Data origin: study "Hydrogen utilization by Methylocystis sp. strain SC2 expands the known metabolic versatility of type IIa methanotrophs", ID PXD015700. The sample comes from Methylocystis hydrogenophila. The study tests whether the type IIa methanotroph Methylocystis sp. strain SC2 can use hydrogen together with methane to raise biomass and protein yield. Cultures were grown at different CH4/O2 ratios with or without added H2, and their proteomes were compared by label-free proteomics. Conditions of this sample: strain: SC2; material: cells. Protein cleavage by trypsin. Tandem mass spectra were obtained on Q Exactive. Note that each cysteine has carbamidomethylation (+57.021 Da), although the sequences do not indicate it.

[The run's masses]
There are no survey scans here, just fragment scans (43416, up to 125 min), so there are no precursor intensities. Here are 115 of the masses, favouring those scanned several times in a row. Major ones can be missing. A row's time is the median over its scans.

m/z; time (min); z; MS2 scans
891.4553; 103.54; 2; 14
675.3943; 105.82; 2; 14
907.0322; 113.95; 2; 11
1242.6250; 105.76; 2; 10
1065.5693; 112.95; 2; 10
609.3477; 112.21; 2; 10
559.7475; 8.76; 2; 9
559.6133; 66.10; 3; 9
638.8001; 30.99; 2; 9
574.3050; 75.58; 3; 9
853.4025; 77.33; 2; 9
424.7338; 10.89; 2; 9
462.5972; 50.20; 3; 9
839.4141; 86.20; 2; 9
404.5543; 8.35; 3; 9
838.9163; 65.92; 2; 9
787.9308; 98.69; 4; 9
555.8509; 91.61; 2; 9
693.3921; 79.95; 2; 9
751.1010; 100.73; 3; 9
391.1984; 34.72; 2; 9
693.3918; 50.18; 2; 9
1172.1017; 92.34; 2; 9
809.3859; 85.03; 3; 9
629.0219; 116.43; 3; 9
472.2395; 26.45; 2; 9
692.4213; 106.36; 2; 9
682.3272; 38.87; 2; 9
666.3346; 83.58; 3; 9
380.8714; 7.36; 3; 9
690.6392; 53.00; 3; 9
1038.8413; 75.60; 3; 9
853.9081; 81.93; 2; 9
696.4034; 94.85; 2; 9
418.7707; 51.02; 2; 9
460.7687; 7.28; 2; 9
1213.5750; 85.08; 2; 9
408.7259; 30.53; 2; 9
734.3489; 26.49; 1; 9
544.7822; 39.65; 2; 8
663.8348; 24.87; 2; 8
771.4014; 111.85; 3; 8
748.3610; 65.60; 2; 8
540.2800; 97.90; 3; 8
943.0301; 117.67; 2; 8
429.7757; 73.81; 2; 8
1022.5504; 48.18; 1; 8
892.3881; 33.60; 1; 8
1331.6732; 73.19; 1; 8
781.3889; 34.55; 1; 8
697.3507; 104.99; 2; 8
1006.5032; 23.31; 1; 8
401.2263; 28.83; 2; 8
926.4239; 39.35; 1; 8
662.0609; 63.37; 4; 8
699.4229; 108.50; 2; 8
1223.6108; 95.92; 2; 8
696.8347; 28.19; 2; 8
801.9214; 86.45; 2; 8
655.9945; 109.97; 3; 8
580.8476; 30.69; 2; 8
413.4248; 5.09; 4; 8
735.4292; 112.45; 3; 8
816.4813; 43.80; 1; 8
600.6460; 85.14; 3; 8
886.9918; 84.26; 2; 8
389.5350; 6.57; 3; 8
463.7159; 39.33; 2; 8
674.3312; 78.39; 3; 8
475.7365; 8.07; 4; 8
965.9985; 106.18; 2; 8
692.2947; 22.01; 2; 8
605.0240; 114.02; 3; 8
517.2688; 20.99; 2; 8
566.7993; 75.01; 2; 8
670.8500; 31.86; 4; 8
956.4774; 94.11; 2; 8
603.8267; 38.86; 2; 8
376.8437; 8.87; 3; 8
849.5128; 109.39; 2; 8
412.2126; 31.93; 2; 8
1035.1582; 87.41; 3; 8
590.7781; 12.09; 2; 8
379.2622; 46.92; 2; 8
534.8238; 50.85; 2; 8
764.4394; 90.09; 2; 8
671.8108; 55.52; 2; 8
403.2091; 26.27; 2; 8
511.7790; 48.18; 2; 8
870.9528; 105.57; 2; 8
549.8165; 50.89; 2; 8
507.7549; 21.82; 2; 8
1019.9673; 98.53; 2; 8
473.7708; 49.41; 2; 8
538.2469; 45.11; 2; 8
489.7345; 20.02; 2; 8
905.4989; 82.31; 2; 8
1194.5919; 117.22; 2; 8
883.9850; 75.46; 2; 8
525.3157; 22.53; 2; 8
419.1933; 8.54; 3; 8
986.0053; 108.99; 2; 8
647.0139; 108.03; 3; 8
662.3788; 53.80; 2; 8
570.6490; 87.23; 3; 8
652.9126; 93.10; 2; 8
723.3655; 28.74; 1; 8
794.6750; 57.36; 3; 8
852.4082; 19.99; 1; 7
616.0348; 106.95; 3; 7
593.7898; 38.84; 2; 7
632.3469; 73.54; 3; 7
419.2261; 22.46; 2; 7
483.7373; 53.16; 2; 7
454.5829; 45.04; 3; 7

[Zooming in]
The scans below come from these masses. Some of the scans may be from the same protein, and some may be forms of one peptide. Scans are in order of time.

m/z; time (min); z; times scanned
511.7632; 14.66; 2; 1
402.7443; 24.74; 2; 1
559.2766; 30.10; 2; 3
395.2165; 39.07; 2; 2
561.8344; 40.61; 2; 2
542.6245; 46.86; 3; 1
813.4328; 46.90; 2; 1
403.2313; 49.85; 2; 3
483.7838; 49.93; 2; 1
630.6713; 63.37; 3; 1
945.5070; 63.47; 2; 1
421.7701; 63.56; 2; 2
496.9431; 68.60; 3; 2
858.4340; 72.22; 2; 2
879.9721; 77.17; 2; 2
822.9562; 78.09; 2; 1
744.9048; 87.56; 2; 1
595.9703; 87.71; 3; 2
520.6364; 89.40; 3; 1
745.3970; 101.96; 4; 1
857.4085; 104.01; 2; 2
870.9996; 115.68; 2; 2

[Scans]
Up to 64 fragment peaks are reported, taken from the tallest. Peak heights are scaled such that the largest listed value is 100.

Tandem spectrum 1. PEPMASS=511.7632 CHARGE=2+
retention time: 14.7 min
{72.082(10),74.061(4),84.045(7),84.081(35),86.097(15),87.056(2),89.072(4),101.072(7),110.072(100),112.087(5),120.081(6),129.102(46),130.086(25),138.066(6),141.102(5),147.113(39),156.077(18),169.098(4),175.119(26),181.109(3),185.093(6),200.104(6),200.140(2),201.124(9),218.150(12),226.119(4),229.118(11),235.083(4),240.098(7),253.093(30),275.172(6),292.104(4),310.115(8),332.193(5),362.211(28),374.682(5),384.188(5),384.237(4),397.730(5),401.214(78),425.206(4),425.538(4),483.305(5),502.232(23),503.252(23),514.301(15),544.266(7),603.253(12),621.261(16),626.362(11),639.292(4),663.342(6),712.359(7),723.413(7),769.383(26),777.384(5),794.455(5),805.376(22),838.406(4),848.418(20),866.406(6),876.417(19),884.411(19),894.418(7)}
Assigned peaks:
m/z 147.113: y1+ +K
m/z 218.150: y2+ +A
m/z 275.172: y3+ +G
m/z 332.193: y4+ +G
m/z 639.292: y6+ +CF
m/z 384.237: b3+ +RVQ
m/z 544.266: b4+ +C
m/z 374.682: b6++ +FG
m/z 805.376: b7+ +G
m/z 876.417: b8+ +A
m/z 129.102: y1-H2O+
m/z 130.086: y1-NH3+
m/z 200.140: y2-H2O+
m/z 201.124: y2-NH3+
m/z 425.206: y8-NH3++
m/z 777.384: a7+
m/z 848.418: a8+
m/z 503.252: parent-NH3++
m/z 72.082: imm V
m/z 84.045: imm Q-NH3
m/z 84.081: imm K-NH3
m/z 101.072: imm Q
m/z 112.087: imm R-NH3
m/z 120.081: imm F
Assignment: RVQCFGGAK
Probability correct: 99%
Close rivals: n/a
From: methylmalonate-semialdehyde dehydrogenase (CoA acylating) (F7D13_12890, A0ABX6EJC6, Methylocystis rosea)
Likely co-fragmented peptide: HDGPVDPER [z=2] - y1+ 175.119, b2+ 253.093, b3+ 310.115, y3+ 401.214, b6+ 621.261, y6+ 712.359, y7+ 769.383, y8+ 884.411

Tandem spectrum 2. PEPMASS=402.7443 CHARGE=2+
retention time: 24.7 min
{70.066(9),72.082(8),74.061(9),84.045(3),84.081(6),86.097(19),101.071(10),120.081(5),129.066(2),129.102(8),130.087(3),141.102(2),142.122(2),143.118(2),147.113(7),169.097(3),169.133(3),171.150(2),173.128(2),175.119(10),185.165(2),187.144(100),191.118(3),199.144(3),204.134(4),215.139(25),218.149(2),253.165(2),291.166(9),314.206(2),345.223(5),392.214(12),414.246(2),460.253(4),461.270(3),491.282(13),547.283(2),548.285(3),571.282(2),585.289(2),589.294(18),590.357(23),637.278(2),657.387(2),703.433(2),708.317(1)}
Assigned peaks:
m/z 147.113: y1+ +K
m/z 204.134: y2+ +G
m/z 291.166: y3+ +S
m/z 392.214: y4+ +T
m/z 491.282: y5+ +V
m/z 590.357: y6+ +V
m/z 703.433: y7+ +L
m/z 215.139: b2+ +TL
m/z 314.206: b3+ +V
m/z 129.102: y1-H2O+
m/z 130.087: y1-NH3+
m/z 74.061: a1+
m/z 187.144: a2+
m/z 171.150: VV-CO internal
m/z 199.144: VV internal
m/z 72.082: imm V
m/z 84.081: imm K-NH3
m/z 86.097: imm L/I
Assignment: TLVVTSGK
Probability correct: 99%
Close rivals: n/a
From: Septum site-determining protein MinD (minD, A0A3G8M882, Methylocystis rosea)

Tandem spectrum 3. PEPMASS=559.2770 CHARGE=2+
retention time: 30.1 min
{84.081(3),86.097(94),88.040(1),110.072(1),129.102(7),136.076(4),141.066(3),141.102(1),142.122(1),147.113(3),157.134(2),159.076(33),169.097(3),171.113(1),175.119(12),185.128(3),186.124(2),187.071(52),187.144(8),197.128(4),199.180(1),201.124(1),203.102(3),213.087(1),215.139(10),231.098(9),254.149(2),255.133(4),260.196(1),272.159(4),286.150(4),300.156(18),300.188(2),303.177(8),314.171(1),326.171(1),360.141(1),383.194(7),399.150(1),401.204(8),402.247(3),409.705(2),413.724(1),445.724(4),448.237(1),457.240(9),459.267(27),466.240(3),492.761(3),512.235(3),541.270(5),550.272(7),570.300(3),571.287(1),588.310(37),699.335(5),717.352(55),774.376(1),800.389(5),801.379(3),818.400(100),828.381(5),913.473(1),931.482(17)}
Assigned peaks:
m/z 175.119: y1+ +R
m/z 303.177: y2+ +Q
m/z 402.247: y3+ +V
m/z 459.267: y4+ +G
m/z 588.310: y5+ +E
m/z 717.352: y6+ +E
m/z 818.400: y7+ +T
m/z 409.705: y7++
m/z 931.482: y8+ +L
m/z 187.071: b2+ +DA
m/z 300.156: b3+ +L
m/z 401.204: b4+ +T
m/z 286.150: y2-NH3+
m/z 570.300: y5-H2O+
m/z 571.287: y5-NH3+
m/z 699.335: y6-H2O+
m/z 800.389: y7-H2O+
m/z 801.379: y7-NH3+
m/z 913.473: y8-H2O+
m/z 457.240: y8-H2O++
m/z 492.761: y9-H2O++
m/z 383.194: b4-H2O+
m/z 512.235: b5-H2O+
m/z 88.040: a1+
m/z 159.076: a2+
m/z 272.159: a3+
m/z 550.272: parent-H2O++
m/z 157.134: AL-CO internal
m/z 185.128: AL internal
m/z 187.144: LT-CO internal
m/z 197.128: LT-H2O internal
m/z 203.102: TE-CO internal
m/z 213.087: TE-H2O internal
m/z 215.139: LT internal
m/z 231.098: TE internal
m/z 360.141: TEE internal
m/z 86.097: imm L/I
Assignment: DALTEEGVQR
Probability correct: 99%
Close rivals: n/a
From: Septum site-determining protein MinD (minD, A0A3G8M882, Methylocystis rosea)

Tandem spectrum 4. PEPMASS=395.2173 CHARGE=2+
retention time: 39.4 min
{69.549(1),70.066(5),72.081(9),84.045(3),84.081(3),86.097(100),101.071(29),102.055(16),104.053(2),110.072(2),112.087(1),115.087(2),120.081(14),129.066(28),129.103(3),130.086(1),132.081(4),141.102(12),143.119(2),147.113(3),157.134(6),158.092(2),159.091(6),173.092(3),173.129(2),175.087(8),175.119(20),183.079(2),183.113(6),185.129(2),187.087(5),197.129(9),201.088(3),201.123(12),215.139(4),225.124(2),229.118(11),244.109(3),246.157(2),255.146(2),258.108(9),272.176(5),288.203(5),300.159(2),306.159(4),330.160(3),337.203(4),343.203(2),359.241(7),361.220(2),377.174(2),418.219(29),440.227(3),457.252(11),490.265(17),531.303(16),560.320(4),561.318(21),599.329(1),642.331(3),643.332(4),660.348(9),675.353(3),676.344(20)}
Assigned peaks:
m/z 175.119: y1+ +R
m/z 246.157: y2+ +A
m/z 359.241: y3+ +L
m/z 561.318: y5+ +AM
m/z 676.344: y6+ +D
m/z 229.118: b2+ +LD
m/z 300.159: b3+ +A
m/z 158.092: y1-NH3+
m/z 330.160: y6-NH3++
m/z 201.123: a2+
m/z 86.097: imm L/I
m/z 104.053: imm M
m/z 112.087: imm R-NH3
Assignment: LDAMLAR
Probability correct: 98%
Close rivals: n/a
From: Ribonuclease D (EHO51_10590, A0A3G8M5L7, Methylocystis rosea)
Likely co-fragmented peptide: GAEIGWR [z=2] - b2+ 129.066, b3+ 258.108, y3+ 418.219, y4+ 531.303, y5+ 660.348

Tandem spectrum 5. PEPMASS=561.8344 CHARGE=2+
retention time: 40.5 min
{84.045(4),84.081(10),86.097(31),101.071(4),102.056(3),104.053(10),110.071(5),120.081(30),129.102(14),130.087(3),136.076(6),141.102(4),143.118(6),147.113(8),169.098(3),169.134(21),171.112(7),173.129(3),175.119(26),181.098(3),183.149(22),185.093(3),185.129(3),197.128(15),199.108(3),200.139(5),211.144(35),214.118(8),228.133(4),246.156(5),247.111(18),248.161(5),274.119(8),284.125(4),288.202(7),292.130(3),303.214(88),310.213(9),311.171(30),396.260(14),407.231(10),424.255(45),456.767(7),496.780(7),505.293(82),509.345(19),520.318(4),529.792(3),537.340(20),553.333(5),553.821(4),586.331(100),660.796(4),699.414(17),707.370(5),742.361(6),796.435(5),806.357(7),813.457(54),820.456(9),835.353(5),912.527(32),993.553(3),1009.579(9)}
Assigned peaks:
m/z 175.119: y1+ +R
m/z 303.214: y2+ +K
m/z 586.331: y5+ +PAD
m/z 699.414: y6+ +I
m/z 813.457: y7+ +N
m/z 407.231: y7++
m/z 912.527: y8+ +V
m/z 456.767: y8++
m/z 1009.579: y9+ +P
m/z 505.293: y9++
m/z 211.144: b2+ +LP
m/z 310.213: b3+ +V
m/z 424.255: b4+ +N
m/z 537.340: b5+ +I
m/z 820.456: b8+ +PAD
m/z 796.435: y7-NH3+
m/z 496.780: y9-NH3++
m/z 520.318: b5-NH3+
m/z 183.149: a2+
m/z 396.260: a4+
m/z 509.345: a5+
m/z 141.102: PA-CO internal
m/z 169.098: PA internal
m/z 169.134: PV-CO internal
m/z 197.128: PV internal
m/z 200.139: NI-CO internal
m/z 214.118: VN internal
m/z 228.133: NI internal
m/z 284.125: PAD internal
m/z 311.171: PVN internal
m/z 84.081: imm K-NH3
m/z 86.097: imm L/I
Assignment: LPVNIPADKR
Probability correct: 99%
Close rivals: n/a
From: Septum site-determining protein MinD (minD, A0A3G8M882, Methylocystis rosea)

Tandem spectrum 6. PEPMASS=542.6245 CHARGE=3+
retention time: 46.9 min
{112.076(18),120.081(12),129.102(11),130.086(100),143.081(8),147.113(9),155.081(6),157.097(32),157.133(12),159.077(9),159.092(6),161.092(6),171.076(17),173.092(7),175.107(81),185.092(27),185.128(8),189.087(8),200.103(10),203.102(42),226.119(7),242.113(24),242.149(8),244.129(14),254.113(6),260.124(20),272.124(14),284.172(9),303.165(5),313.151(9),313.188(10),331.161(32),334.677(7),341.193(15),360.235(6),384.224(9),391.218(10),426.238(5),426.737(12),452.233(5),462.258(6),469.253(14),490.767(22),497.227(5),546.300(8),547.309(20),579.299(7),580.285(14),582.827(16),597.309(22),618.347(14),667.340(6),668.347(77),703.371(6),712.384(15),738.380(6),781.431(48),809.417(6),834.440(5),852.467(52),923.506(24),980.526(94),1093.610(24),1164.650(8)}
Assigned peaks:
m/z 147.113: y1+ +K
m/z 284.172: y2+ +H
m/z 341.193: y3+ +G
m/z 469.253: y4+ +Q
m/z 597.309: y5+ +Q
m/z 668.347: y6+ +A
m/z 334.677: y6++
m/z 781.431: y7+ +L
m/z 391.218: y7++
m/z 852.467: y8+ +A
m/z 426.737: y8++
m/z 923.506: y9+ +A
m/z 462.258: y9++
m/z 980.526: y10+ +G
m/z 490.767: y10++
m/z 1093.610: y11+ +L
m/z 547.309: y11++
m/z 1164.650: y12+ +A
m/z 582.827: y12++
m/z 618.347: y13++ +A
m/z 712.384: y15++ +ST
m/z 203.102: b2+ +TT
m/z 129.102: y1-H2O+
m/z 130.086: y1-NH3+
m/z 580.285: y5-NH3+
m/z 185.092: b2-H2O+
m/z 272.124: b3-H2O+
m/z 175.107: a2+
m/z 143.081: AA internal
m/z 155.081: TA-H2O internal
m/z 157.133: AL-CO internal
m/z 161.092: TS-CO internal
m/z 171.076: TS-H2O internal
m/z 173.092: TA internal
m/z 185.128: AL internal
m/z 189.087: TS internal
m/z 200.103: AQ internal
m/z 226.119: TAA-H2O internal
m/z 242.113: STA-H2O internal
m/z 242.149: ALG internal
m/z 244.129: TAA internal
m/z 260.124: STA internal
m/z 313.188: LAQ internal
m/z 331.161: STAA internal
m/z 384.224: ALAQ internal
Assignment: TTSTAALGAALAQQGHK
Probability correct: 99%
Close rivals: n/a
From: Septum site-determining protein MinD (minD, A0A3G8M882, Methylocystis rosea)

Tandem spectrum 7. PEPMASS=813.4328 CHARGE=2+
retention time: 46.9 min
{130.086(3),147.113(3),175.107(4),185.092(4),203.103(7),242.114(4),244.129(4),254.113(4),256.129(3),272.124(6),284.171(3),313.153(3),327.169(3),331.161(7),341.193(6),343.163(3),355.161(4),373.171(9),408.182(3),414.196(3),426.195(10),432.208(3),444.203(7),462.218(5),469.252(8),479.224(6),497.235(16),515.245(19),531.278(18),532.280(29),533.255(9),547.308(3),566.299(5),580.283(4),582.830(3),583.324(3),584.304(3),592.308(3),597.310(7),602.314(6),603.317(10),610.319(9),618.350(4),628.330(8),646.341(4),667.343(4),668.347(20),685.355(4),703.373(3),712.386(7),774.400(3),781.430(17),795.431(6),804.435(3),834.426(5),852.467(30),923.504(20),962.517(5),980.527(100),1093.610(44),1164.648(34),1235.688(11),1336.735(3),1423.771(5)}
Same neutral mass as scan 6, in a different charge state and at about the same time. The peaks in common include that scan's y9+, y10+, y11+, y11++, y12+, y12++, y13++ and y15++.
Assigned peaks:
m/z 147.113: y1+ +K
m/z 284.171: y2+ +H
m/z 341.193: y3+ +G
m/z 469.252: y4+ +Q
m/z 597.310: y5+ +Q
m/z 668.347: y6+ +A
m/z 781.430: y7+ +L
m/z 852.467: y8+ +A
m/z 923.504: y9+ +A
m/z 980.527: y10+ +G
m/z 1093.610: y11+ +L
m/z 547.308: y11++
m/z 1164.648: y12+ +A
m/z 582.830: y12++
m/z 1235.688: y13+ +A
m/z 618.350: y13++
m/z 1336.735: y14+ +T
m/z 1423.771: y15+ +S
m/z 712.386: y15++
m/z 203.103: b2+ +TT
m/z 462.218: b5+ +STA
m/z 533.255: b6+ +A
m/z 646.341: b7+ +L
m/z 774.400: b9+ +GA
m/z 130.086: y1-NH3+
m/z 580.283: y5-NH3+
m/z 185.092: b2-H2O+
m/z 272.124: b3-H2O+
m/z 373.171: b4-H2O+
m/z 515.245: b6-H2O+
m/z 628.330: b7-H2O+
m/z 685.355: b8-H2O+
m/z 175.107: a2+
m/z 804.435: parent-H2O++
m/z 244.129: TAA internal
m/z 331.161: STAA internal
Assignment: TTSTAALGAALAQQGHK
Probability correct: 99%
Close rivals: n/a
From: Septum site-determining protein MinD (minD, A0A3G8M882, Methylocystis rosea)

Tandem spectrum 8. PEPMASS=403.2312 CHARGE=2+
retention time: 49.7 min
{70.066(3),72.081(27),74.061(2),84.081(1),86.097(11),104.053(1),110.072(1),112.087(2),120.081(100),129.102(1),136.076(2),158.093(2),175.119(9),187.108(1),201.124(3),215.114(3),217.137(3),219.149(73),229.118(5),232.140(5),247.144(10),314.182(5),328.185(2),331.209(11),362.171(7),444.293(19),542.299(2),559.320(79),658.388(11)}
Assigned peaks:
m/z 175.119: y1+ +R
m/z 232.140: y2+ +G
m/z 331.209: y3+ +V
m/z 444.293: y4+ +L
m/z 559.320: y5+ +D
m/z 658.388: y6+ +V
m/z 247.144: b2+ +FV
m/z 362.171: b3+ +D
m/z 158.093: y1-NH3+
m/z 215.114: y2-NH3+
m/z 314.182: y3-NH3+
m/z 542.299: y5-NH3+
m/z 219.149: a2+
m/z 201.124: DL-CO internal
m/z 229.118: DL internal
m/z 328.185: VDL internal
m/z 72.081: imm V
m/z 86.097: imm L/I
m/z 112.087: imm R-NH3
m/z 120.081: imm F
Assignment: FVDLVGR
Probability correct: 99%
Close rivals: n/a
From: methylmalonate-semialdehyde dehydrogenase (CoA acylating) (F7D13_12890, A0ABX6EJC6, Methylocystis rosea)

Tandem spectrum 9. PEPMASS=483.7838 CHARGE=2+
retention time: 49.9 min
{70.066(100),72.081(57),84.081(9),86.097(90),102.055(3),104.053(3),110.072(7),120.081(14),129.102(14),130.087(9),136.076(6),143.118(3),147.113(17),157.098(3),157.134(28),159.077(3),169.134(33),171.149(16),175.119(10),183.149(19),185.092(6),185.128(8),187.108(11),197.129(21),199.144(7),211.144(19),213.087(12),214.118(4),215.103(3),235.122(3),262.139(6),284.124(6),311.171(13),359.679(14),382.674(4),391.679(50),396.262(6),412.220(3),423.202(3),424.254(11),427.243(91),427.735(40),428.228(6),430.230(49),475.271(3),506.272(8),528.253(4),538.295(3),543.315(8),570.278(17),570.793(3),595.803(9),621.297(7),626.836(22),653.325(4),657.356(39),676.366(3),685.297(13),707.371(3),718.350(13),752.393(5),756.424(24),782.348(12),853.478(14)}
Against scan 5, this peptide measures about 156.10 Da lighter. Shared peaks include scan 5's b2+ and b4+. Moved by the same mass: scan 5's y2+ to 147.113 (y1+ here), y5+ to 430.230 (y4+ here), y6+ to 543.315 (y5+ here), y7+ to 657.356 (y6+ here), y8+ to 756.424 (y7+ here).
Assigned peaks:
m/z 147.113: y1+ +K
m/z 262.139: y2+ +D
m/z 430.230: y4+ +PA
m/z 543.315: y5+ +I
m/z 657.356: y6+ +N
m/z 756.424: y7+ +V
m/z 853.478: y8+ +P
m/z 427.243: y8++
m/z 211.144: b2+ +LP
m/z 424.254: b4+ +VN
m/z 129.102: y1-H2O+
m/z 130.087: y1-NH3+
m/z 412.220: y4-H2O+
m/z 183.149: a2+
m/z 396.262: a4+
m/z 475.271: parent-NH3++
m/z 169.134: PV-CO internal
m/z 197.129: PV internal
m/z 214.118: VN internal
m/z 284.124: PAD internal
m/z 311.171: PVN internal
m/z 70.066: imm P
m/z 72.081: imm V
m/z 84.081: imm K-NH3
m/z 86.097: imm L/I
Assignment: LPVNIPADK
Probability correct: 99%
Close rivals: n/a
From: Septum site-determining protein MinD (minD, A0A3G8M882, Methylocystis rosea)

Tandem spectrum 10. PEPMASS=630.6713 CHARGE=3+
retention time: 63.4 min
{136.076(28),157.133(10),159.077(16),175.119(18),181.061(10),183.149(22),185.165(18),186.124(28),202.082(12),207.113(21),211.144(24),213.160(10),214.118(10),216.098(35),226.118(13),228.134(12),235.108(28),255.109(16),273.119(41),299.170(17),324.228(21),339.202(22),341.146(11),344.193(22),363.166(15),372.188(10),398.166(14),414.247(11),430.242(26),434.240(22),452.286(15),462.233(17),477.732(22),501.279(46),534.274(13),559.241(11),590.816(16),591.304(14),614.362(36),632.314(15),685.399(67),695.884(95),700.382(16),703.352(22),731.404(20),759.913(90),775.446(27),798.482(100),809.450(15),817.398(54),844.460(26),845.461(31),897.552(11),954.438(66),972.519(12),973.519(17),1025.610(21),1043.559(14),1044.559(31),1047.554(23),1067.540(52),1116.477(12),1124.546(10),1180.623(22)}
Assigned peaks:
m/z 175.119: y1+ +R
m/z 414.247: y4+ +PAA
m/z 501.279: y5+ +S
m/z 632.314: y6+ +M
m/z 703.352: y7+ +A
m/z 817.398: y8+ +N
m/z 477.732: y9++ +H
m/z 1067.540: y10+ +L
m/z 534.274: y10++
m/z 1180.623: y11+ +I
m/z 590.816: y11++
m/z 695.884: y13++ +PI
m/z 731.404: y14++ +A
m/z 759.913: y15++ +G
m/z 809.450: y16++ +V
m/z 159.077: b2+ +AS
m/z 273.119: b3+ +N
m/z 372.188: b4+ +V
m/z 255.109: b3-H2O+
m/z 344.193: a4+
m/z 226.118: GAP internal
m/z 228.134: VGA internal
m/z 324.228: PII internal
m/z 339.202: GAPI internal
Assignment: ASNVGAPIILHNAMSPAAR
Probability correct: 99%
Close rivals: n/a
From: Septum site-determining protein MinD (minD, A0A3G8M882, Methylocystis rosea)

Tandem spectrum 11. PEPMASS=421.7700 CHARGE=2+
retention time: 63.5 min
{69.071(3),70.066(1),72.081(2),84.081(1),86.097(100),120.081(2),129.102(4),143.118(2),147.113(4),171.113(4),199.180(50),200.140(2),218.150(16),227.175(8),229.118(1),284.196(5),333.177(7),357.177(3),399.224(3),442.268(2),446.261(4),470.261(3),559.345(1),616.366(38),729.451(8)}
Assigned peaks:
m/z 147.113: y1+ +K
m/z 218.150: y2+ +A
m/z 333.177: y3+ +D
m/z 446.261: y4+ +L
m/z 559.345: y5+ +L
m/z 616.366: y6+ +G
m/z 729.451: y7+ +I
m/z 227.175: b2+ +II
m/z 284.196: b3+ +G
m/z 129.102: y1-H2O+
m/z 200.140: y2-H2O+
m/z 199.180: a2+
m/z 143.118: IG-CO internal
m/z 171.113: IG internal
m/z 229.118: LD internal
m/z 399.224: GLLD internal
m/z 84.081: imm K-NH3
m/z 86.097: imm L/I
Assignment: IIGLLDAK
Probability correct: 99%
Close rivals: n/a
From: Septum site-determining protein MinD (minD, A0A3G8M882, Methylocystis rosea)

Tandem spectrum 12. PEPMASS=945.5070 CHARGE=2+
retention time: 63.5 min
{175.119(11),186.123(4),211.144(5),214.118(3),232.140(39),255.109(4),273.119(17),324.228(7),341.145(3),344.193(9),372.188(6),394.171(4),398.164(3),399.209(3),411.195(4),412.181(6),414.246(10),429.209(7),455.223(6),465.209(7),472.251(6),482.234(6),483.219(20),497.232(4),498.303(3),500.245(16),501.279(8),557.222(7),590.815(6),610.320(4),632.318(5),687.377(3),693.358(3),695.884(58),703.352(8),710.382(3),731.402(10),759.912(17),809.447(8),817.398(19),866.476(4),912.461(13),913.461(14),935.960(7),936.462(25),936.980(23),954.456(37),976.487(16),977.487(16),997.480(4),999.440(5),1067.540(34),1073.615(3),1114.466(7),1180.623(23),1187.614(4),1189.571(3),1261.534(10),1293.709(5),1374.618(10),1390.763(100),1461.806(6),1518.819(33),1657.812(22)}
Same neutral mass as scan 10, in a different charge state and at about the same time. Recurring here: that scan's y8+, y10+, y11+, y11++, y13++, y14++, y15++ and y16++.
Assigned peaks:
m/z 175.119: y1+ +R
m/z 414.246: y4+ +PAA
m/z 501.279: y5+ +S
m/z 632.318: y6+ +M
m/z 703.352: y7+ +A
m/z 817.398: y8+ +N
m/z 954.456: y9+ +H
m/z 1067.540: y10+ +L
m/z 1180.623: y11+ +I
m/z 590.815: y11++
m/z 1293.709: y12+ +I
m/z 1390.763: y13+ +P
m/z 695.884: y13++
m/z 1461.806: y14+ +A
m/z 731.402: y14++
m/z 1518.819: y15+ +G
m/z 759.912: y15++
m/z 809.447: y16++ +V
m/z 866.476: y17++ +N
m/z 273.119: b3+ +ASN
m/z 372.188: b4+ +V
m/z 429.209: b5+ +G
m/z 500.245: b6+ +A
m/z 710.382: b8+ +PI
m/z 1073.615: b11+ +ILH
m/z 687.377: y13-NH3++
m/z 255.109: b3-H2O+
m/z 411.195: b5-H2O+
m/z 412.181: b5-NH3+
m/z 482.234: b6-H2O+
m/z 483.219: b6-NH3+
m/z 693.358: b8-NH3+
m/z 344.193: a4+
m/z 472.251: a6+
m/z 186.123: NV-CO internal
m/z 211.144: PI internal
m/z 214.118: NV internal
m/z 324.228: PII internal
Assignment: ASNVGAPIILHNAMSPAAR
Probability correct: 99%
Close rivals: n/a
From: Septum site-determining protein MinD (minD, A0A3G8M882, Methylocystis rosea)

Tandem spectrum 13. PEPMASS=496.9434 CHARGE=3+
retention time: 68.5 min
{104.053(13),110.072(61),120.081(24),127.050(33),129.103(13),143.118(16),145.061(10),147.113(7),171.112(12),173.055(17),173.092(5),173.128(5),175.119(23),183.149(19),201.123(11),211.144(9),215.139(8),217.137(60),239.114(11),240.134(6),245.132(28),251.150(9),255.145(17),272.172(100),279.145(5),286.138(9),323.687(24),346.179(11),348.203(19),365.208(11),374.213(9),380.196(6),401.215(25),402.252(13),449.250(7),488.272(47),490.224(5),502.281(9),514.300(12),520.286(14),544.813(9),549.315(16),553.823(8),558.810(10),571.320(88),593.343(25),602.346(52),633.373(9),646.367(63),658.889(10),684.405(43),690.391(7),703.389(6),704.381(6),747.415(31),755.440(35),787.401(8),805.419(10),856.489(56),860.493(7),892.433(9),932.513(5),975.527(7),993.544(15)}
Assigned peaks:
m/z 175.119: y1+ +R
m/z 272.172: y2+ +P
m/z 401.215: y3+ +E
m/z 514.300: y4+ +L
m/z 571.320: y5+ +G
m/z 684.405: y6+ +L
m/z 755.440: y7+ +A
m/z 856.489: y8+ +T
m/z 993.544: y9+ +H
m/z 553.823: y10++ +L
m/z 602.346: y11++ +P
m/z 658.889: y12++ +L
m/z 173.055: b2+ +GD
m/z 286.138: b3+ +L
m/z 805.419: b8+
m/z 975.527: b10+ +LG
m/z 488.272: b10++
m/z 544.813: b11++ +L
m/z 255.145: y2-NH3+
m/z 593.343: y11-H2O++
m/z 145.061: a2+
m/z 143.118: LG-CO internal
m/z 171.112: LG internal
m/z 173.092: TA internal
m/z 183.149: LP-CO internal
m/z 211.144: LP internal
m/z 239.114: HT internal
m/z 251.150: LH internal
m/z 348.203: PLH internal
m/z 449.250: PLHT internal
m/z 520.286: PLHTA internal
m/z 633.373: PLHTAL internal
m/z 110.072: imm H
Assignment: GDLPLHTALGLEPR
Probability correct: 99%
Close rivals: n/a
From: TetR family transcriptional regulator (EHO51_11850, A0A3G8M9B0, Methylocystis rosea)
Likely co-fragmented peptide: MLTPFGVAR [z=2] - b2+ 245.132, b3+ 346.179, y5+ 549.315, y6+ 646.367, y7+ 747.415

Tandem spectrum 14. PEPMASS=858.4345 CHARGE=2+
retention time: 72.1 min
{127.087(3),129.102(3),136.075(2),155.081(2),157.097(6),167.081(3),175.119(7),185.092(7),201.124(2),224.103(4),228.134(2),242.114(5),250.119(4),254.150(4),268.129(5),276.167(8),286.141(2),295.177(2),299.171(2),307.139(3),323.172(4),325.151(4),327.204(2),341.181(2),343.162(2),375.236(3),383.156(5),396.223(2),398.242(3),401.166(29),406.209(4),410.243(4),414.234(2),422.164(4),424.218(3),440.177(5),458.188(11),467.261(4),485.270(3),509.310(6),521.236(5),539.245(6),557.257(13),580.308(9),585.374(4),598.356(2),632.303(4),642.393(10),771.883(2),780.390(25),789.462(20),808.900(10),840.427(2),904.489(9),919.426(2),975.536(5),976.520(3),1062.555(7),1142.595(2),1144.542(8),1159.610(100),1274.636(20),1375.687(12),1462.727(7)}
Assigned peaks:
m/z 175.119: y1+ +R
m/z 276.167: y2+ +T
m/z 375.236: y3+ +V
m/z 585.374: y5+ +PL
m/z 642.393: y6+ +G
m/z 789.462: y7+ +F
m/z 904.489: y8+ +D
m/z 1062.555: y10+ +SA
m/z 1159.610: y11+ +P
m/z 580.308: y11++
m/z 1274.636: y12+ +D
m/z 1375.687: y13+ +T
m/z 1462.727: y14+ +S
m/z 780.390: y15++ +P
m/z 808.900: y16++ +G
m/z 157.097: b2+ +VG
m/z 254.150: b3+ +P
m/z 341.181: b4+ +S
m/z 557.257: b6+ +TD
m/z 323.172: b4-H2O+
m/z 424.218: b5-H2O+
m/z 539.245: b6-H2O+
m/z 129.102: a2+
m/z 127.087: GP-CO internal
m/z 155.081: GP internal
m/z 167.081: PS-H2O internal
m/z 185.092: PS internal
m/z 201.124: VT internal
m/z 224.103: GPS-H2O internal
m/z 242.114: GPS internal
m/z 268.129: PST-H2O internal
m/z 286.141: PST internal
m/z 343.162: GPST internal
m/z 401.166: PSTD internal
Assignment: VGPSTDPSADFGPLVTR
Probability correct: 99%
Close rivals: n/a
From: methylmalonate-semialdehyde dehydrogenase (CoA acylating) (F7D13_12890, A0ABX6EJC6, Methylocystis rosea)

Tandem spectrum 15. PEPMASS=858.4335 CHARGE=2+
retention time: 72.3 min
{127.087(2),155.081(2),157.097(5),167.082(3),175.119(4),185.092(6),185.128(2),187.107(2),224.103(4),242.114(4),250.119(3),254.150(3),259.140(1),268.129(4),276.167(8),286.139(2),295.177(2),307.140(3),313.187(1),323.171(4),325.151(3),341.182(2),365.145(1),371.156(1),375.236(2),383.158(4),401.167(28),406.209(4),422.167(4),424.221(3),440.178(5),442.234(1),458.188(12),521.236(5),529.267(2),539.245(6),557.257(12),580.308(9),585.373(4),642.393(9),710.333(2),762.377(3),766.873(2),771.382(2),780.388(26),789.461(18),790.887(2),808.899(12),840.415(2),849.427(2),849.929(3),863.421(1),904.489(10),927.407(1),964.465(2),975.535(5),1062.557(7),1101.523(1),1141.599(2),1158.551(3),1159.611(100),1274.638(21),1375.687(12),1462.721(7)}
Same precursor as scan 14 and at about the same time. Shared peaks include scan 14's y10+, y11+, y11++, y12+, y13+, y14+, y15++ and y16++.
Assigned peaks:
m/z 175.119: y1+ +R
m/z 276.167: y2+ +T
m/z 375.236: y3+ +V
m/z 585.373: y5+ +PL
m/z 642.393: y6+ +G
m/z 789.461: y7+ +F
m/z 904.489: y8+ +D
m/z 975.535: y9+ +A
m/z 1062.557: y10+ +S
m/z 1159.611: y11+ +P
m/z 580.308: y11++
m/z 1274.638: y12+ +D
m/z 1375.687: y13+ +T
m/z 1462.721: y14+ +S
m/z 780.388: y15++ +P
m/z 808.899: y16++ +G
m/z 157.097: b2+ +VG
m/z 254.150: b3+ +P
m/z 341.182: b4+ +S
m/z 442.234: b5+ +T
m/z 557.257: b6+ +D
m/z 927.407: b10+
m/z 259.140: y2-NH3+
m/z 1141.599: y11-H2O+
m/z 771.382: y15-H2O++
m/z 323.171: b4-H2O+
m/z 424.221: b5-H2O+
m/z 539.245: b6-H2O+
m/z 313.187: a4+
m/z 849.427: parent-H2O++
m/z 127.087: GP-CO internal
m/z 155.081: GP internal
m/z 167.082: PS-H2O internal
m/z 185.092: PS internal
m/z 224.103: GPS-H2O internal
m/z 242.114: GPS internal
m/z 268.129: PST-H2O internal
m/z 286.139: PST internal
m/z 371.156: DPSA internal
m/z 401.167: PSTD internal
m/z 849.929: parent-H2O++ iso1
Assignment: VGPSTDPSADFGPLVTR
Probability correct: 99%
Close rivals: n/a
From: methylmalonate-semialdehyde dehydrogenase (CoA acylating) (F7D13_12890, A0ABX6EJC6, Methylocystis rosea)

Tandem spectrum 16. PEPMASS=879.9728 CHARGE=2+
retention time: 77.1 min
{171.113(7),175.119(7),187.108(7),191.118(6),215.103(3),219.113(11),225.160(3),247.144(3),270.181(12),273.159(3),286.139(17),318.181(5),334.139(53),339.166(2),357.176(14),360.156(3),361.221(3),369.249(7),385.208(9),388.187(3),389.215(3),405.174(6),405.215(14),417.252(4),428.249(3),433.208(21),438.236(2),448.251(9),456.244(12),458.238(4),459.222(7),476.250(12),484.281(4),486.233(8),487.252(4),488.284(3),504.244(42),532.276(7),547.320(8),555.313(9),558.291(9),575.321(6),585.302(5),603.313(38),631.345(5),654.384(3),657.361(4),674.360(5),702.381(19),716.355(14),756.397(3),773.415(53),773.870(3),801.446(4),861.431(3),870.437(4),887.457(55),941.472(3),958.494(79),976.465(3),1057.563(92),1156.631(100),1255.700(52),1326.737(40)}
Assigned peaks:
m/z 175.119: y1+ +R
m/z 361.221: y3+ +SV
m/z 448.251: y4+ +S
m/z 547.320: y5+ +V
m/z 773.415: y7+ +PE
m/z 887.457: y8+ +N
m/z 958.494: y9+ +A
m/z 1057.563: y10+ +V
m/z 1156.631: y11+ +V
m/z 1255.700: y12+ +V
m/z 1326.737: y13+ +A
m/z 219.113: b2+ +FA
m/z 334.139: b3+ +D
m/z 433.208: b4+ +V
m/z 504.244: b5+ +A
m/z 603.313: b6+ +V
m/z 702.381: b7+ +V
m/z 801.446: b8+ +V
m/z 870.437: y8-NH3+
m/z 941.472: y9-NH3+
m/z 486.233: b5-H2O+
m/z 585.302: b6-H2O+
m/z 191.118: a2+
m/z 405.215: a4+
m/z 476.250: a5+
m/z 575.321: a6+
m/z 171.113: VA internal
m/z 187.108: VS internal
m/z 215.103: DV internal
m/z 270.181: VAV internal
m/z 286.139: ADV internal
m/z 357.176: ADVA internal
m/z 369.249: VAVV internal
m/z 385.208: DVAV internal
Assignment: FADVAVVVANPEVSSVR
Probability correct: 99%
Close rivals: n/a
From: Septum site-determining protein MinD (minD, A0A3G8M882, Methylocystis rosea)

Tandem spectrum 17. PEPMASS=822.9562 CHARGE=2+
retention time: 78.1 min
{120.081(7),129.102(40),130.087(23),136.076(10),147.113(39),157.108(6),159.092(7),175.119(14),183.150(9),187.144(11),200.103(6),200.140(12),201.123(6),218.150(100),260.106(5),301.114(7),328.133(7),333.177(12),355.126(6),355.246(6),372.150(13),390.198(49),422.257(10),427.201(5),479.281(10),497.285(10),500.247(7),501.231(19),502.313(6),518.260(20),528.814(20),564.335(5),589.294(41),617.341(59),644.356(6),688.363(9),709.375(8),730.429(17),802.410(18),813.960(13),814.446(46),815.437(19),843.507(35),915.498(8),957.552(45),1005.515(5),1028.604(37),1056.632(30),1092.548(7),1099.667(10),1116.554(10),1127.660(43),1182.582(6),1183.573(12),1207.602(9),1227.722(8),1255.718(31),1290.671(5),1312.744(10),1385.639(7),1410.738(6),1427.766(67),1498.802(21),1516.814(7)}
Assigned peaks:
m/z 147.113: y1+ +K
m/z 218.150: y2+ +A
m/z 333.177: y3+ +D
m/z 390.198: y4+ +G
m/z 518.260: y5+ +Q
m/z 589.294: y6+ +A
m/z 688.363: y7+ +V
m/z 802.410: y8+ +N
m/z 915.498: y9+ +I
m/z 1290.671: y12+ +FDL
m/z 355.246: b3+ +RVV
m/z 502.313: b4+ +F
m/z 617.341: b5+ +D
m/z 730.429: b6+ +L
m/z 843.507: b7+ +I
m/z 422.257: b7++
m/z 957.552: b8+ +N
m/z 479.281: b8++
m/z 528.814: b9++ +V
m/z 1127.660: b10+ +A
m/z 564.335: b10++
m/z 1255.718: b11+ +Q
m/z 1312.744: b12+ +G
m/z 1427.766: b13+ +D
m/z 1498.802: b14+ +A
m/z 129.102: y1-H2O+
m/z 130.087: y1-NH3+
m/z 200.140: y2-H2O+
m/z 201.123: y2-NH3+
m/z 500.247: y5-H2O+
m/z 501.231: y5-NH3+
m/z 1410.738: b13-NH3+
m/z 1099.667: a10+
m/z 1227.722: a11+
m/z 813.960: parent-H2O++
m/z 814.446: parent-NH3++
m/z 200.103: AQ internal
m/z 301.114: QGD internal
m/z 372.150: AQGD internal
m/z 120.081: imm F
Assignment: RVVFDLINVAQGDAK
Probability correct: 99%
Close rivals: n/a
From: Septum site-determining protein MinD (minD, A0A3G8M882, Methylocystis rosea)

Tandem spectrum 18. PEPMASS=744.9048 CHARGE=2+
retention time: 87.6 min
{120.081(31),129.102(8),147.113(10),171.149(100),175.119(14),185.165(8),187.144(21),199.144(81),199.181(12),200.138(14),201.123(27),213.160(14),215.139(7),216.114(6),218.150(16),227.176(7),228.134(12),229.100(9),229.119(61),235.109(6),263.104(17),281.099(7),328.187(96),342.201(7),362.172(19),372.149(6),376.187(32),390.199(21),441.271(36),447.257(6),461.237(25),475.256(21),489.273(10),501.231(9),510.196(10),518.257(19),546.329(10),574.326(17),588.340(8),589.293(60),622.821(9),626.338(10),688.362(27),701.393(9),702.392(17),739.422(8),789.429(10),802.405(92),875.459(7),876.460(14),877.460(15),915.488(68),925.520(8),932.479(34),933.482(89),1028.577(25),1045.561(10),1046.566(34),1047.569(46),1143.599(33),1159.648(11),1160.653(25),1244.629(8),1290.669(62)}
Compared with scan 17, this peptide measures about 156.10 Da lighter. Shared peaks include that scan's y2+, y4+, y5+, y6+, y7+, y8+, y9+ and y12+. Moved by the same mass: scan 17's b3+ to 199.144 (b2+ here), b5+ to 461.237 (b4+ here), b6+ to 574.326 (b5+ here).
Assigned peaks:
m/z 147.113: y1+ +K
m/z 218.150: y2+ +A
m/z 390.199: y4+ +GD
m/z 518.257: y5+ +Q
m/z 589.293: y6+ +A
m/z 688.362: y7+ +V
m/z 802.405: y8+ +N
m/z 915.488: y9+ +I
m/z 1028.577: y10+ +L
m/z 1143.599: y11+ +D
m/z 1290.669: y12+ +F
m/z 199.144: b2+ +VV
m/z 461.237: b4+ +FD
m/z 574.326: b5+ +L
m/z 129.102: y1-H2O+
m/z 200.138: y2-H2O+
m/z 201.123: y2-NH3+
m/z 501.231: y5-NH3+
m/z 171.149: a2+
m/z 546.329: a5+
m/z 199.181: LI-CO internal
m/z 227.176: LI internal
m/z 228.134: IN internal
m/z 235.109: FD-CO internal
m/z 263.104: FD internal
m/z 342.201: DLI internal
m/z 362.172: VFD internal
m/z 372.149: AQGD internal
m/z 376.187: FDL internal
m/z 475.256: VFDL internal
m/z 489.273: FDLI internal
m/z 120.081: imm F
Assignment: VVFDLINVAQGDAK
Probability correct: 99%
Close rivals: n/a
From: Septum site-determining protein MinD (minD, A0A3G8M882, Methylocystis rosea)
Likely co-fragmented peptide: DIVLIGSSGAELGVR [z=2] - y1+ 175.119, b2+ 229.119, b3+ 328.187, b4+ 441.271, y7+ 701.393, y9+ 875.459, y10+ 932.479, y11+ 1045.561

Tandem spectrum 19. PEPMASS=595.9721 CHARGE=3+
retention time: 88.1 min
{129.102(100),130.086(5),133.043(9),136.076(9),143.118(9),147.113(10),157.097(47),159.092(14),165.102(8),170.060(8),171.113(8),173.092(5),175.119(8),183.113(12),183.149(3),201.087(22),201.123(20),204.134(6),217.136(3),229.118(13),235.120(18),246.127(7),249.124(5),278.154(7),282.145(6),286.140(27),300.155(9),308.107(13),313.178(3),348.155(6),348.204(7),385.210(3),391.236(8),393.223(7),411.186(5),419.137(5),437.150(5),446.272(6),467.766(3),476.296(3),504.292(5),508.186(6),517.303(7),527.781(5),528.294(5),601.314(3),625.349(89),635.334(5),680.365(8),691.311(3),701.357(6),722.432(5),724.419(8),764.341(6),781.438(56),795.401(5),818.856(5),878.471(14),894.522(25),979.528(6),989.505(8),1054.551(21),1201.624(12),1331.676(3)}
Assigned peaks:
m/z 147.113: y1+ +K
m/z 278.154: y2+ +M
m/z 391.236: y3+ +L
m/z 528.294: y4+ +H
m/z 625.349: y5+ +P
m/z 313.178: y5++
m/z 724.419: y6+ +V
m/z 781.438: y7+ +G
m/z 894.522: y8+ +I
m/z 1054.551: y9+ +C
m/z 527.781: y9++
m/z 1201.624: y10+ +F
m/z 601.314: y10++
m/z 701.357: y12++ +AE
m/z 157.097: b2+ +GV
m/z 286.140: b3+ +E
m/z 385.210: b4+ +V
m/z 130.086: y1-NH3+
m/z 129.102: a2+
m/z 143.118: VA-CO internal
m/z 171.113: VA internal
m/z 173.092: AE-CO internal
m/z 201.087: AE internal
m/z 201.123: VE-CO internal
m/z 229.118: VE internal
m/z 235.120: PH internal
m/z 282.145: EVA-H2O internal
m/z 300.155: EVA internal
m/z 308.107: FC internal
m/z 348.155: AEF internal
m/z 348.204: PHL internal
m/z 419.137: EFC-H2O internal
m/z 437.150: EFC internal
m/z 508.186: AEFC internal
m/z 133.043: imm C(cam)
Assignment: GVEVAEFCIGVPHLMK
Probability correct: 99%
Close rivals: n/a
From: methylmalonate-semialdehyde dehydrogenase (CoA acylating) (F7D13_12890, A0ABX6EJC6, Methylocystis rosea)

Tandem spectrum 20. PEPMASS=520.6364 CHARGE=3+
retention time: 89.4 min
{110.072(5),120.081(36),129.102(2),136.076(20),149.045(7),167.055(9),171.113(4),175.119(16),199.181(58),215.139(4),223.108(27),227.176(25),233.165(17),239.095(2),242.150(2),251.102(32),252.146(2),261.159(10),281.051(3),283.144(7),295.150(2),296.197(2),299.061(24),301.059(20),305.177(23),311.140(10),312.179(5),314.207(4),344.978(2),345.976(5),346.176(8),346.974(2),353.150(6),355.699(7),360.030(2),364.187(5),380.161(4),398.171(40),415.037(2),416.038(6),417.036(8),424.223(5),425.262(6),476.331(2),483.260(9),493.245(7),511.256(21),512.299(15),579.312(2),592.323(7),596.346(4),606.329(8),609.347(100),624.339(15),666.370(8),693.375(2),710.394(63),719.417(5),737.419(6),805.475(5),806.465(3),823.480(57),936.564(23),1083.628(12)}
Assigned peaks:
m/z 175.119: y1+ +R
m/z 312.179: y2+ +H
m/z 425.262: y3+ +L
m/z 512.299: y4+ +S
m/z 609.347: y5+ +P
m/z 305.177: y5++
m/z 710.394: y6+ +T
m/z 355.699: y6++
m/z 823.480: y7+ +I
m/z 936.564: y8+ +I
m/z 1083.628: y9+ +F
m/z 227.176: b2+ +IL
m/z 314.207: b3+ +S
m/z 624.339: b5+ +YF
m/z 737.419: b6+ +I
m/z 295.150: y2-NH3+
m/z 592.323: y5-NH3+
m/z 805.475: y7-H2O+
m/z 296.197: b3-H2O+
m/z 606.329: b5-H2O+
m/z 719.417: b6-H2O+
m/z 199.181: a2+
m/z 596.346: a5+
m/z 215.139: IT internal
m/z 223.108: SY-CO internal
m/z 233.165: FI-CO internal
m/z 251.102: SY internal
m/z 261.159: FI internal
m/z 283.144: YF-CO internal
m/z 311.140: YF internal
m/z 346.176: LSY-H2O internal
m/z 364.187: LSY internal
m/z 380.161: SYF-H2O internal
m/z 398.171: SYF internal
m/z 424.223: YFI internal
m/z 511.256: LSYF internal
m/z 110.072: imm H
m/z 120.081: imm F
m/z 136.076: imm Y
Assignment: ILSYFIITPSLHR
Probability correct: 99%
Close rivals: n/a
From: Sterol desaturase family protein (F7D13_06445, A0ABX6EIB5, Methylocystis rosea)

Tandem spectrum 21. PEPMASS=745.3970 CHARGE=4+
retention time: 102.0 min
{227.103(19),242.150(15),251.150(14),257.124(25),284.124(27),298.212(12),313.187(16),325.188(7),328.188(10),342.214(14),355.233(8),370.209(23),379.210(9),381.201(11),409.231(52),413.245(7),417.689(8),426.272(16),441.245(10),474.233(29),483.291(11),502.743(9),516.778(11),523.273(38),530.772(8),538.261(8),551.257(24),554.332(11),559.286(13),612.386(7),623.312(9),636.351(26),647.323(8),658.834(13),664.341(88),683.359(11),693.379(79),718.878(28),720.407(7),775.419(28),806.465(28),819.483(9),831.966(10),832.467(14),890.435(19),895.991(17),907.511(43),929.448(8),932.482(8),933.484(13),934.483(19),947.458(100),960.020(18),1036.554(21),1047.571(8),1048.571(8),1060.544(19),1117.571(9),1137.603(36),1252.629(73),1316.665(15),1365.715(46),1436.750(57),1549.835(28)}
Assigned peaks: no ion series assigned
Assignment: no confident match

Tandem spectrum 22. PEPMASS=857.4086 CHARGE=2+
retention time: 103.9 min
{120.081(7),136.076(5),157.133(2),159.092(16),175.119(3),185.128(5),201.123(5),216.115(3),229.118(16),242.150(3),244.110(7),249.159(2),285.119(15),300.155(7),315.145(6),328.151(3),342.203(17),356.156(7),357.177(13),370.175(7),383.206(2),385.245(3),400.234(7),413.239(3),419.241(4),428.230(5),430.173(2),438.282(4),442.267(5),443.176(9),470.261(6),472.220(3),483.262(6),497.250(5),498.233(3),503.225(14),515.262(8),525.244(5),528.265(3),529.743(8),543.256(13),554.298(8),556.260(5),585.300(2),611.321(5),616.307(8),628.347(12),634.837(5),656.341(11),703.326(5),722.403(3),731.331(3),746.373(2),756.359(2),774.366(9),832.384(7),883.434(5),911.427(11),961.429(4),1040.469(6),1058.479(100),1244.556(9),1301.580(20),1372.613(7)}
Assigned peaks:
m/z 285.119: y2+ +HE
m/z 356.156: y3+ +A
m/z 503.225: y4+ +F
m/z 616.307: y5+ +I
m/z 731.331: y6+ +D
m/z 832.384: y7+ +T
m/z 961.429: y8+ +E
m/z 1058.479: y9+ +P
m/z 529.743: y9++
m/z 1244.556: y10+ +W
m/z 1301.580: y11+ +G
m/z 1372.613: y12+ +A
m/z 229.118: b2+ +LD
m/z 342.203: b3+ +L
m/z 413.239: b4+ +A
m/z 470.261: b5+ +G
m/z 656.341: b6+ +W
m/z 1040.469: y9-H2O+
m/z 201.123: a2+
m/z 385.245: a4+
m/z 442.267: a5+
m/z 628.347: a6+
m/z 157.133: LA-CO internal
m/z 185.128: LA internal
m/z 216.115: GW-CO internal
m/z 242.150: LAG internal
m/z 244.110: GW internal
m/z 300.155: DLA internal
m/z 315.145: AGW internal
m/z 328.151: PET internal
m/z 357.177: DLAG internal
m/z 428.230: LAGW internal
m/z 443.176: PETD internal
m/z 556.260: PETDI internal
m/z 703.326: PETDIF internal
m/z 120.081: imm F
m/z 159.092: imm W
Assignment: LDLAGWPETDIFAHE
Probability correct: 99%
Close rivals: n/a
From: Ribonuclease D (EHO51_10590, A0A3G8M5L7, Methylocystis rosea)

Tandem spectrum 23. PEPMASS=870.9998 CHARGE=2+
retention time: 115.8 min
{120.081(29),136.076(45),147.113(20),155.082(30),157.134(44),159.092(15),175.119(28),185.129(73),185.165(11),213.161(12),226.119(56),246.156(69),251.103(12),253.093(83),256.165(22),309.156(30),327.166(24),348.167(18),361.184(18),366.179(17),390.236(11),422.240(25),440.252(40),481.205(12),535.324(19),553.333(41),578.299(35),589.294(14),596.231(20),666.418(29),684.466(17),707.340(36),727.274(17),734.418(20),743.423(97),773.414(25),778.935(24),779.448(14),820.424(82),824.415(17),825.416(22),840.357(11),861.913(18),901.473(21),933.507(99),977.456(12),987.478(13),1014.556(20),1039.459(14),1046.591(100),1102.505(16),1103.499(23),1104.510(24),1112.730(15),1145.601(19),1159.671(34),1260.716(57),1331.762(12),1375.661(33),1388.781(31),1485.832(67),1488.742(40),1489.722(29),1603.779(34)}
Assigned peaks: no ion series assigned
Assignment: no confident match
Part of the spectrum fits: HDIDDMLQALLDDAR [z=2] - y1+ 175.119, y2+ 246.156, b2+ 253.093, y3+ 361.184, b3+ 366.179, b4+ 481.205, y5+ 589.294, b5+ 596.231, b6+ 727.274, y7+ 773.414, b7+ 840.357, y8+ 901.473, y9+ 1014.556, y10+ 1145.601, y12+ 1375.661, y13+ 1488.742

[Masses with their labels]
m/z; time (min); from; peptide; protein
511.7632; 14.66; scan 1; RVQCFGGAK; methylmalonate-semialdehyde dehydrogenase (CoA acylating) (A0ABX6EJC6)
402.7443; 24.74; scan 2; TLVVTSGK; minD
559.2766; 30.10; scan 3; DALTEEGVQR; minD
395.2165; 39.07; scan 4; LDAMLAR; Ribonuclease D (A0A3G8M5L7)
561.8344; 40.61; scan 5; LPVNIPADKR; minD
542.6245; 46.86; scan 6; TTSTAALGAALAQQGHK; minD
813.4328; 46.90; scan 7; TTSTAALGAALAQQGHK; minD
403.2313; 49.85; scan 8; FVDLVGR; methylmalonate-semialdehyde dehydrogenase (CoA acylating) (A0ABX6EJC6)
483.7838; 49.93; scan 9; LPVNIPADK; minD
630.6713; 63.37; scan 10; ASNVGAPIILHNAMSPAAR; minD
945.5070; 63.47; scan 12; ASNVGAPIILHNAMSPAAR; minD
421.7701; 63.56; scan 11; IIGLLDAK; minD
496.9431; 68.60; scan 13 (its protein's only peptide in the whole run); GDLPLHTALGLEPR; TetR family transcriptional regulator (A0A3G8M9B0) (rests on one peptide)
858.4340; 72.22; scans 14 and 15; VGPSTDPSADFGPLVTR; methylmalonate-semialdehyde dehydrogenase (CoA acylating) (A0ABX6EJC6)
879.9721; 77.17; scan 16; FADVAVVVANPEVSSVR; minD
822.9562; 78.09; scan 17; RVVFDLINVAQGDAK; minD
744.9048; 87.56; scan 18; VVFDLINVAQGDAK; minD
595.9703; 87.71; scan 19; GVEVAEFCIGVPHLMK; methylmalonate-semialdehyde dehydrogenase (CoA acylating) (A0ABX6EJC6)
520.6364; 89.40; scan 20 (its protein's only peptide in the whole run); ILSYFIITPSLHR; Sterol desaturase family protein (A0ABX6EIB5) (rests on one peptide)
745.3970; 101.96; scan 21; no label; -
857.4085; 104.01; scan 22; LDLAGWPETDIFAHE; Ribonuclease D (A0A3G8M5L7)
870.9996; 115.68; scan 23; no label; -

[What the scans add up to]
- Scans 1, 8, 14, 15 and 19: 4 peptides of methylmalonate-semialdehyde dehydrogenase (CoA acylating) (F7D13_12890, A0ABX6EJC6, Methylocystis rosea). These scans cover residues 72-78, 105-120, 243-251 and 311-327 of its 498 residues.
- Scans 2, 3, 5, 6, 7, 9, 10, 11, 12, 16, 17 and 18: 10 peptides of Septum site-determining protein MinD (minD, A0A3G8M882, Methylocystis rosea). These scans cover residues 4-11, 17-33, 55-69, 95-104, 134-150, 155-162, 218-236 and 250-259 of its 271 residues.
- Scans 4 and 22: 2 peptides of Ribonuclease D (EHO51_10590, A0A3G8M5L7, Methylocystis rosea). These scans cover residues 164-170 and 190-204 of its 204 residues.